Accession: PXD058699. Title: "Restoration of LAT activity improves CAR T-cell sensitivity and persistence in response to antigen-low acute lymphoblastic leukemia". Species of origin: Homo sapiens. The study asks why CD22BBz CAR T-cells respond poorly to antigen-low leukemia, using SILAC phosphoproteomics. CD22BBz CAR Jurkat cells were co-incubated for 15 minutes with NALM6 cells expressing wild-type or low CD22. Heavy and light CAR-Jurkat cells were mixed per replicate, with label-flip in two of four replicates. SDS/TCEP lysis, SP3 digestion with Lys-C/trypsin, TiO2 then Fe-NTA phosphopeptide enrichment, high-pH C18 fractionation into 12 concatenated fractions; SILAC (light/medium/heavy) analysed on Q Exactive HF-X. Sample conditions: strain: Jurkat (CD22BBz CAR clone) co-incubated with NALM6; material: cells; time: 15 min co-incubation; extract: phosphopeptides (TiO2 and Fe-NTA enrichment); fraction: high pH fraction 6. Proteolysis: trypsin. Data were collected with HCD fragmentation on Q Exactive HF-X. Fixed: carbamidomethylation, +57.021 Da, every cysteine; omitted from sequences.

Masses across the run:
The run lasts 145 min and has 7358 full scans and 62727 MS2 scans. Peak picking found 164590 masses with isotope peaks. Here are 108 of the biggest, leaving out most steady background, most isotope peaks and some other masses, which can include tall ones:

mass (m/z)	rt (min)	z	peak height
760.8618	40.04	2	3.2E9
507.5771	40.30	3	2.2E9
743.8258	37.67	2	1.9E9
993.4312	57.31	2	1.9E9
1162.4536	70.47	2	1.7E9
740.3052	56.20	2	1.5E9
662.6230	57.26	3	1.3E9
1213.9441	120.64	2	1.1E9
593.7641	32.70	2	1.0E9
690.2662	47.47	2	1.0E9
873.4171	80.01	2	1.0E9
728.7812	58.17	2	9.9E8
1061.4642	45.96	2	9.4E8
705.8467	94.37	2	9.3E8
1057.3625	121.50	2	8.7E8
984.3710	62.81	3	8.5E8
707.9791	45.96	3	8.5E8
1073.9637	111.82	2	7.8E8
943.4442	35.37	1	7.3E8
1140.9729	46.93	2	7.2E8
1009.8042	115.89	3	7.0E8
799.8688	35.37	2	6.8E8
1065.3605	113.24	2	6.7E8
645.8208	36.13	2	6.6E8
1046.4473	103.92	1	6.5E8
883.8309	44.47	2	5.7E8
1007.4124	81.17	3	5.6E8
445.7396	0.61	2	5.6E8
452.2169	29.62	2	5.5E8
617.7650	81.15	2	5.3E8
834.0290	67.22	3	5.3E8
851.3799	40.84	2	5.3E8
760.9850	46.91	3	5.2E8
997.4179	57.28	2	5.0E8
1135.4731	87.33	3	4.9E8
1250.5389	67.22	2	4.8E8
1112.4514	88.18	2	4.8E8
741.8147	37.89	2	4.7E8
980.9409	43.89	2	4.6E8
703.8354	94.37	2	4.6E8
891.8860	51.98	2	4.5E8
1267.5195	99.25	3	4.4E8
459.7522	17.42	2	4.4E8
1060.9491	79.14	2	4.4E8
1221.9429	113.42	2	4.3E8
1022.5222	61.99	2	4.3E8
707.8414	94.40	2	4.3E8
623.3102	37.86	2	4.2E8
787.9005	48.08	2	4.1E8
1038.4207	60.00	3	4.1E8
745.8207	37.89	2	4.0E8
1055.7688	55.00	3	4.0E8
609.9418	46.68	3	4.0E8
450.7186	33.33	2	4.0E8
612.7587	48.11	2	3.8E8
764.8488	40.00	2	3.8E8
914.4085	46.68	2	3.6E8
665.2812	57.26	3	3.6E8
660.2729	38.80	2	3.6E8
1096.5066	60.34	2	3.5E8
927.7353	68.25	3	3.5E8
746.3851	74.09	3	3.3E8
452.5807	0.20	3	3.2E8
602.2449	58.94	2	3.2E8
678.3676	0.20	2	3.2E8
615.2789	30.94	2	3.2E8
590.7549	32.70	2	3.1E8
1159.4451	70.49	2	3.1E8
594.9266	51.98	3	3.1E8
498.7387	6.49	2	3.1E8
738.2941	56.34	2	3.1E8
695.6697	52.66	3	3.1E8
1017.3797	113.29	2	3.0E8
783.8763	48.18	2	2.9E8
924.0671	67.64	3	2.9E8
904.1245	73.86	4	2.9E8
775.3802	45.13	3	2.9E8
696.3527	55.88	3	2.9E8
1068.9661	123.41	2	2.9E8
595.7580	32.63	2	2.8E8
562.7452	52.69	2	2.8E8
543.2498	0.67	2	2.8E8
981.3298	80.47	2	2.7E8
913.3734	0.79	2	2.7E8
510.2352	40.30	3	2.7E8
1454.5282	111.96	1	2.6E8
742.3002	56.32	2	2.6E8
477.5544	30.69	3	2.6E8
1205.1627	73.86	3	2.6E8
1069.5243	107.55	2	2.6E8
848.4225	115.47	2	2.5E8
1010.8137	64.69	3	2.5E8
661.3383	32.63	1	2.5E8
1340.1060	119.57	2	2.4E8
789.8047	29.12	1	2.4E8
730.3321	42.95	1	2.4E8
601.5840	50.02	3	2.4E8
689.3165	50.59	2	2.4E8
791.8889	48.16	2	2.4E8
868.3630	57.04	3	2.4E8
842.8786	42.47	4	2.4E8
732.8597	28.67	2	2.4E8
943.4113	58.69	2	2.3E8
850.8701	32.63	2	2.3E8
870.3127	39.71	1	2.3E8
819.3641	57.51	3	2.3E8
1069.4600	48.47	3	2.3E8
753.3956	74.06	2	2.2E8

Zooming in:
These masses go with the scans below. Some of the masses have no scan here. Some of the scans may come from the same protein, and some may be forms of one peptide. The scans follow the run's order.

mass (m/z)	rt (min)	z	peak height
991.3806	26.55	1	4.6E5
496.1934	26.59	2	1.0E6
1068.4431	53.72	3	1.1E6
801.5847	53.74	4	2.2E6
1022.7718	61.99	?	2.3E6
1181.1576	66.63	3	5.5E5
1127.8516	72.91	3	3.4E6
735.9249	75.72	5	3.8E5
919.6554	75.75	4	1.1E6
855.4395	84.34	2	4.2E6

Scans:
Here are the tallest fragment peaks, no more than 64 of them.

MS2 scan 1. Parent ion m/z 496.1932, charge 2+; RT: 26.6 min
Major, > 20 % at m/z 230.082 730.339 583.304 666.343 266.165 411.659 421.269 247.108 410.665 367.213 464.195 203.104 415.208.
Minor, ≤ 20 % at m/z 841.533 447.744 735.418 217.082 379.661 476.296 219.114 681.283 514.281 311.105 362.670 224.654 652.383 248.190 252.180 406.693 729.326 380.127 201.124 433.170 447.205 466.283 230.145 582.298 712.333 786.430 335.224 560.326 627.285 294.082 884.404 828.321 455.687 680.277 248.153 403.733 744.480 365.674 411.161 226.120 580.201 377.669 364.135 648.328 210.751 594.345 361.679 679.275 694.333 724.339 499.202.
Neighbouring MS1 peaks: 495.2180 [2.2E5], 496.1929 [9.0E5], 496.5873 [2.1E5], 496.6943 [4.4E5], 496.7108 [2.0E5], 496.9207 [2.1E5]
Hits:
- YM[+15.9949]S[+79.9663]FTDK[+4.0251]	99%
From: Serine/threonine-protein kinase PAK 1 (PAK1, Q13153)
Marked peaks: 266.165 (y(2)), 367.213 (y(3)), 514.281 (y(4)), 681.283 (y(5)), 828.321 (y(6)), 311.105 (b(2)), 248.153 (y(2)-H2O), 583.304 (y(5)-H3PO4), 730.339 (y(6)-H3PO4), 365.674 (y(6)-H3PO4^2), 247.108 (b(2)-CH4SO), 380.127 (b(3)-H3PO4), 447.205 (precursor-H3PO4^2), 464.195 (precursor-CH4SO^2)

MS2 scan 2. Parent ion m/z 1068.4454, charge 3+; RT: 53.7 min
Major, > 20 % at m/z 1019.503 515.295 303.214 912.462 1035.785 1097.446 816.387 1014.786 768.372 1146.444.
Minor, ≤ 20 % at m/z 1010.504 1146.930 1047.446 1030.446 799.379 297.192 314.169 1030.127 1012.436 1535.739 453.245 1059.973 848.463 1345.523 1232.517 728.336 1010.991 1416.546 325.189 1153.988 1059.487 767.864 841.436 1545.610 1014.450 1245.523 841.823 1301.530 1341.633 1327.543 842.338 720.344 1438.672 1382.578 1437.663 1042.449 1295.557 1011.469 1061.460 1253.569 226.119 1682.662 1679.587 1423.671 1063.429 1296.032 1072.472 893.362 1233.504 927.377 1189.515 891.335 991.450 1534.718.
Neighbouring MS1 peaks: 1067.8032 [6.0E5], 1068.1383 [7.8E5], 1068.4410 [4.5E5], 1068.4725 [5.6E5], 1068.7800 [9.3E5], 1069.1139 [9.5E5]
Hits:
- APGVQM[+15.9949]QAIPEDAVHEDS[+79.9663]GDEDGEDPDKR	99%
From: Histone deacetylase 2 (HDAC2, Q92769)
Marked peaks: 303.214 (y(2)), 515.295 (y(4)), 816.387 (y(7)), 1232.517 (y(11)), 1146.444 (y(20)^2), 226.119 (b(3)), 325.189 (b(4)), 453.245 (b(5)), 728.336 (b(7)), 799.379 (b(8)), 912.462 (b(9)), 1253.569 (b(12)), 1423.671 (b(14)), 1042.449 (y(9)-H2O), 1301.530 (y(12)-H3PO4), 1416.546 (y(13)-H3PO4), 1545.610 (y(14)-H3PO4), 1682.662 (y(15)-H3PO4), 841.823 (y(15)-H3PO4^2), 1097.446 (y(20)-H3PO4^2), 1153.988 (y(21)-H3PO4^2), 1189.515 (y(22)-H3PO4^2), 848.463 (b(9)-CH4SO), 1063.429 (b(20)-H2O^2), 1296.032 (b(25)-H3PO4^2), 297.192 (a(4)), 1035.785 (precursor-H3PO4^3)

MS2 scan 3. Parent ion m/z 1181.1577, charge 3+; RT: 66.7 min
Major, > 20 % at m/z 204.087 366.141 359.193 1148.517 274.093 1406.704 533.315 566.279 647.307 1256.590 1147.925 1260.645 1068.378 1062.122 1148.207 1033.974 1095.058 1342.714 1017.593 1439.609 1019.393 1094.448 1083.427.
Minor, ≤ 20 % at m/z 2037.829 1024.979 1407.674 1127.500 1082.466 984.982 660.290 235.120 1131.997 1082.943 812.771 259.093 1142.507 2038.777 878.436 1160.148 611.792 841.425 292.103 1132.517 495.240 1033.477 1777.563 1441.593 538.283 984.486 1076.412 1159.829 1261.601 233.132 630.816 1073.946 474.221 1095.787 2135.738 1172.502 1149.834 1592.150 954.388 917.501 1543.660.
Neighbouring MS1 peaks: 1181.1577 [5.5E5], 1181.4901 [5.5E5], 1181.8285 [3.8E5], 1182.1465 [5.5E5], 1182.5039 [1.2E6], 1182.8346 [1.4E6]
Hits:
- M[+15.9949]LPHAPGVQM[+15.9949]QAIPEDAVHEDS[+79.9663]GDEDGEDPDK	90%
From: Histone deacetylase 2 (HDAC2, Q92769)
Marked peaks: 359.193 (y(3)), 474.221 (y(4)), 660.290 (y(6)), 1019.393 (y(9)), 1076.412 (y(10)), 812.771 (y(14)^2), 2135.738 (y(19)), 1068.378 (y(19)^2), 1094.448 (y(30)^3), 495.240 (b(4)), 566.279 (b(5)), 611.792 (b(11)^2), 647.307 (b(12)^2), 1406.704 (b(13)), 1441.593 (b(26)^2), 1592.150 (b(29)^2), 1439.609 (y(27)-H3PO4^2), 1543.660 (y(29)-H3PO4^2), 233.132 (a(2)), 538.283 (a(5)), 1159.829 (precursor-CH4SO^3)

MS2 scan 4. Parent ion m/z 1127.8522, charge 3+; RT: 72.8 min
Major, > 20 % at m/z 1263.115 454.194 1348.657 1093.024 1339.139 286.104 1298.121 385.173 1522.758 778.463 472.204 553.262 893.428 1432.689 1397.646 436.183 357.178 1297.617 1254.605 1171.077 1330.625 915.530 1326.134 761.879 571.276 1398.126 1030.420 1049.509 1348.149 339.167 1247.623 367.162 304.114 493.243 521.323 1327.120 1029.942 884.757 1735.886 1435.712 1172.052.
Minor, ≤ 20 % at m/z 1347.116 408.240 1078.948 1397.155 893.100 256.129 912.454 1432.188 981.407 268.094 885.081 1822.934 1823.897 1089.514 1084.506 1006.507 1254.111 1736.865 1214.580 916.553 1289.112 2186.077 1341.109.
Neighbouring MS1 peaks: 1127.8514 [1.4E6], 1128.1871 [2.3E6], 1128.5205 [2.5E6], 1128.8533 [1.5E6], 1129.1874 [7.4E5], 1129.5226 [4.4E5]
Hits:
- ESSVSVTS[+79.9663]PSGVSSSTSGGVSSTSNMHGSLLQEK[+4.0251]	95%
From: Nuclear receptor coactivator 3 (NCOA3, Q9Y6Q9)
Marked peaks: 408.240 (y(3)), 521.323 (y(4)), 778.463 (y(7)), 915.530 (y(8)), 1247.623 (y(11)), 1348.657 (y(12)), 1435.712 (y(13)), 1522.758 (y(14)), 761.879 (y(14)^2), 1735.886 (y(17)), 1049.509 (y(21)^2), 1093.024 (y(22)^2), 1171.077 (y(24)^2), 1214.580 (y(25)^2), 1263.115 (y(26)^2), 1397.155 (y(28)^2), 304.114 (b(3)), 1084.506 (y(22)-NH3^2), 1254.111 (y(26)-H2O^2), 1254.605 (y(26)-NH3^2), 1297.617 (y(27)-H3PO4^2), 1348.149 (y(28)-H3PO4^2), 286.104 (b(3)-H2O), 385.173 (b(4)-H2O), 472.204 (b(5)-H2O), 571.276 (b(6)-H2O), 1298.121 (y(27)-H3PO4^2 M+1), 1397.646 (y(28)^2 M+1)

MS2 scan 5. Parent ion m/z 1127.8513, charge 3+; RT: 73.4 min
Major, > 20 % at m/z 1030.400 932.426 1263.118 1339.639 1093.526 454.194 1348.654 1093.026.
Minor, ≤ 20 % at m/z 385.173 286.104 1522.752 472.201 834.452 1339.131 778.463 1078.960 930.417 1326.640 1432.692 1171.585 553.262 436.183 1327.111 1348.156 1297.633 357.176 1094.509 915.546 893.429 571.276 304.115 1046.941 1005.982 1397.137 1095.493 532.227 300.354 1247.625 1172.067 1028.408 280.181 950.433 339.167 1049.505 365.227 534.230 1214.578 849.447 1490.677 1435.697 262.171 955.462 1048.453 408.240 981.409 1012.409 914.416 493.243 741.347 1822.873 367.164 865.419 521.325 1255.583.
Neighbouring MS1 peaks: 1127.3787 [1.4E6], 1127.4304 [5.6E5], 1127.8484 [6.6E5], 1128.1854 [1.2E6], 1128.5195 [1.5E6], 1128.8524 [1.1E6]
Same precursor as scan 4. Shared peaks include scan 4's y(7), y(11), y(14), y(21)^2, y(22)^2, y(25)^2, y(26)^2 and y(28)^2.
Hits:
- ESSVSVTS[+79.9663]PSGVSSSTSGGVSSTSNMHGSLLQEK[+4.0251]	85%
From: Nuclear receptor coactivator 3 (NCOA3, Q9Y6Q9)
Marked peaks: 280.181 (y(2)), 408.240 (y(3)), 521.325 (y(4)), 778.463 (y(7)), 1247.625 (y(11)), 1522.752 (y(14)), 1005.982 (y(20)^2), 1049.505 (y(21)^2), 1093.026 (y(22)^2), 1214.578 (y(25)^2), 1263.118 (y(26)^2), 1397.137 (y(28)^2), 304.115 (b(3)), 262.171 (y(2)-H2O), 1297.633 (y(27)-H3PO4^2), 1348.156 (y(28)-H3PO4^2), 286.104 (b(3)-H2O), 385.173 (b(4)-H2O), 472.201 (b(5)-H2O), 571.276 (b(6)-H2O), 1093.526 (y(22)^2 M+1), 1348.654 (y(28)-H3PO4^2 M+1)

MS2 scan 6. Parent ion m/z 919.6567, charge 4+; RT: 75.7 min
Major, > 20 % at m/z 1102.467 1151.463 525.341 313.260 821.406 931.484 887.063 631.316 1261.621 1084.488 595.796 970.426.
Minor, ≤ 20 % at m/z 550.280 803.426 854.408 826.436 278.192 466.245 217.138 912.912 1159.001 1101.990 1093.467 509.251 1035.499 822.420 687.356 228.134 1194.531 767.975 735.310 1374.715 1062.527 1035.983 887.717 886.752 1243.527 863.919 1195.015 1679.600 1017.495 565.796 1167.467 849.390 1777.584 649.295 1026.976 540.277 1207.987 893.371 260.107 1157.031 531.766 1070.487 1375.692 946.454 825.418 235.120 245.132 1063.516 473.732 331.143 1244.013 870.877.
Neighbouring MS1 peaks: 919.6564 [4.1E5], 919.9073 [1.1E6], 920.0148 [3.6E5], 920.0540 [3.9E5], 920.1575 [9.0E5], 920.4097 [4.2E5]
Hits:
- MLPHAPGVQMQAIPEDAVHEDS[+79.9663]GDEDGEDPDK[+4.0251]R[+6.0201]	90%
From: Histone deacetylase 2 (HDAC2, Q92769)
Marked peaks: 313.260 (y(2)), 525.341 (y(4)), 826.436 (y(7)), 1151.463 (y(20)^2), 767.975 (y(20)^3), 1207.987 (y(21)^2), 1243.527 (y(22)^2), 245.132 (b(2)), 550.280 (b(5)), 803.426 (b(8)), 931.484 (b(9)), 466.245 (b(9)^2), 1062.527 (b(10)), 531.766 (b(10)^2), 595.796 (b(11)^2), 1261.621 (b(12)), 631.316 (b(12)^2), 1374.715 (b(13)), 1102.467 (y(20)-H3PO4^2), 1159.001 (y(21)-H3PO4^2), 1194.531 (y(22)-H3PO4^2), 217.138 (a(2)), 228.134 (internal VQ), 235.120 (internal PH), 260.107 (internal QM), 331.143 (internal MQA), 649.295 (internal PEDAVH)

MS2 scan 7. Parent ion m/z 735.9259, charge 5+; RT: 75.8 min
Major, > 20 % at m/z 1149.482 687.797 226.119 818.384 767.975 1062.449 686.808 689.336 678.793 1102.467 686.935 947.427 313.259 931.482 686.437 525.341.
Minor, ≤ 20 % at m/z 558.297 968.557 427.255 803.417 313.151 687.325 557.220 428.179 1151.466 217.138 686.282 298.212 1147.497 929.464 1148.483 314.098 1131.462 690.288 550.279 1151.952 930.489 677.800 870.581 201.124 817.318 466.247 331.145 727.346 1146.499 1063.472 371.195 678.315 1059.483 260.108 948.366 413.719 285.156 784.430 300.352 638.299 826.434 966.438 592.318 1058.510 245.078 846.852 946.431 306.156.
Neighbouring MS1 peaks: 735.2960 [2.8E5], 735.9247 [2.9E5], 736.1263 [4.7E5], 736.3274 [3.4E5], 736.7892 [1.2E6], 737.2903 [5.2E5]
Same neutral mass as scan 6, at another charge and at about the same time. Recurring here: that scan's b(8), b(9), b(9)^2, y(2), y(4), y(7), y(20)^2 and y(20)^3.
Hits:
- MLPHAPGVQMQAIPEDAVHEDS[+79.9663]GDEDGEDPDK[+4.0251]R[+6.0201]	90%
From: Histone deacetylase 2 (HDAC2, Q92769)
Marked peaks: 313.259 (y(2)), 525.341 (y(4)), 826.434 (y(7)), 413.719 (y(7)^2), 1151.466 (y(20)^2), 767.975 (y(20)^3), 550.279 (b(5)), 803.417 (b(8)), 931.482 (b(9)), 466.247 (b(9)^2), 846.852 (y(15)-H3PO4^2), 1102.467 (y(20)-H3PO4^2), 217.138 (a(2))

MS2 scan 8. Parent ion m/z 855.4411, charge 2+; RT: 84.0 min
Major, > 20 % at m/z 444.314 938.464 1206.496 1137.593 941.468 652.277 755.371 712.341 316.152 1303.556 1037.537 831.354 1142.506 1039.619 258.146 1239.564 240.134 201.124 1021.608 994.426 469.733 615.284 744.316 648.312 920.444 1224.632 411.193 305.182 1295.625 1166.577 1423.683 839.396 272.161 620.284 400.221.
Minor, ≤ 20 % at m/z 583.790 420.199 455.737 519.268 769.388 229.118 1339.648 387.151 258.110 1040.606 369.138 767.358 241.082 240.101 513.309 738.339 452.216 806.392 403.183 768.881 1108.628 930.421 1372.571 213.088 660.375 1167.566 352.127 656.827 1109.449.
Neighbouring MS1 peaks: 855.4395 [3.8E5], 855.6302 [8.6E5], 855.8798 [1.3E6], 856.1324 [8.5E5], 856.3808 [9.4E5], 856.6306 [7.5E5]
Hits:
- AVSLDSPVSVGSS[+79.9663]PPVK[+4.0251]	60%
- AVSLDSPVSVGS[+79.9663]SPPVK[+4.0251]	10%
The peaks do not settle the modification site.
From: Nuclear receptor coactivator 3 (NCOA3, Q9Y6Q9), if the peptide is right
Marked peaks (best match): 444.314 (y(4)), 755.371 (y(7)), 941.468 (y(9)), 1137.593 (y(11)), 1224.632 (y(12)), 1339.648 (y(13)), 258.146 (b(3)), 738.339 (y(7)-NH3), 1039.619 (y(11)-H3PO4), 240.134 (b(3)-H2O), 316.152 (internal SLD), 403.183 (internal SLDS)

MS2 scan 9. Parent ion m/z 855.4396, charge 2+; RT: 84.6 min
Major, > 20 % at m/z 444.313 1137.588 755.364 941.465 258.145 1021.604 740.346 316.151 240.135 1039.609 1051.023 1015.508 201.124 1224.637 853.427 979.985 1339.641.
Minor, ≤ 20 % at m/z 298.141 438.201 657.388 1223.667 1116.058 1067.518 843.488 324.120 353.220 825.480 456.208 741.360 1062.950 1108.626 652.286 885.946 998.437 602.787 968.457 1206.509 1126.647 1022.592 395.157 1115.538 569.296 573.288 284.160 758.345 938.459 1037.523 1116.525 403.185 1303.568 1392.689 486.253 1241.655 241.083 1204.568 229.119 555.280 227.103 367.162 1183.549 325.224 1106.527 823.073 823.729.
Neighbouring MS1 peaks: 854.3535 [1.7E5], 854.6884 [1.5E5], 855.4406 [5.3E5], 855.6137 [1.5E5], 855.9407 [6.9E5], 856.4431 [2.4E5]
Hits:
- AVSLDSPVSVGSS[+79.9663]PPVK[+4.0251]	80%
- AVSLDSPVSVGS[+79.9663]SPPVK[+4.0251]	10%
The peaks do not settle the modification site.
From: Nuclear receptor coactivator 3 (NCOA3, Q9Y6Q9)
Marked peaks (best match): 444.313 (y(4)), 755.364 (y(7)), 941.465 (y(9)), 1137.588 (y(11)), 569.296 (y(11)^2), 1339.641 (y(13)), 258.145 (b(3)), 486.253 (b(5)), 573.288 (b(6)), 657.388 (y(7)-H3PO4), 843.488 (y(9)-H3PO4), 1039.609 (y(11)-H3PO4), 1126.647 (y(12)-H3PO4), 240.135 (b(3)-H2O), 353.220 (b(4)-H2O), 555.280 (b(6)-H2O), 201.124 (internal SL), 229.119 (internal LD), 284.160 (internal SPV), 298.141 (internal SLD-H2O), 316.151 (internal SLD), 403.185 (internal SLDS)

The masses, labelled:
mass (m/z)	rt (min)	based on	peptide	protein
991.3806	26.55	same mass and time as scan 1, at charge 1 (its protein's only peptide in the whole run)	YM[+15.9949]S[+79.9663]FTDK[+4.0251]	PAK1 (rests on one peptide)
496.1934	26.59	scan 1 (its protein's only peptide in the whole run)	YM[+15.9949]S[+79.9663]FTDK[+4.0251]	PAK1 (rests on one peptide)
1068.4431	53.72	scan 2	APGVQM[+15.9949]QAIPEDAVHEDS[+79.9663]GDEDGEDPDKR	HDAC2
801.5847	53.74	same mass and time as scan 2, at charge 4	APGVQM[+15.9949]QAIPEDAVHEDS[+79.9663]GDEDGEDPDKR	HDAC2
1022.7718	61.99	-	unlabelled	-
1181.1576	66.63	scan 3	M[+15.9949]LPHAPGVQM[+15.9949]QAIPEDAVHEDS[+79.9663]GDEDGEDPDK	HDAC2
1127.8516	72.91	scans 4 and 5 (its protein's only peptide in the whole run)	ESSVSVTS[+79.9663]PSGVSSSTSGGVSSTSNMHGSLLQEK[+4.0251]	NCOA3 (rests on one peptide)
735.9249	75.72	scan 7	MLPHAPGVQMQAIPEDAVHEDS[+79.9663]GDEDGEDPDK[+4.0251]R[+6.0201]	HDAC2
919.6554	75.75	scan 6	MLPHAPGVQMQAIPEDAVHEDS[+79.9663]GDEDGEDPDK[+4.0251]R[+6.0201]	HDAC2
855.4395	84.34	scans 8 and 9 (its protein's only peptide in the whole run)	AVSLDSPVSVGSS[+79.9663]PPVK[+4.0251] (site uncertain)	NCOA3 (rests on one peptide)

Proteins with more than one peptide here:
- Scans 2, 3, 6 and 7: 3 peptides of Histone deacetylase 2 (HDAC2, Q92769). These scans cover residues 373-405 of its 488 residues.
- Scans 4, 5 and 9: 2 peptides of Nuclear receptor coactivator 3 (NCOA3, Q9Y6Q9). These scans cover residues 648-681 and 855-871 of its 1424 residues. Scan 8 may belong here too.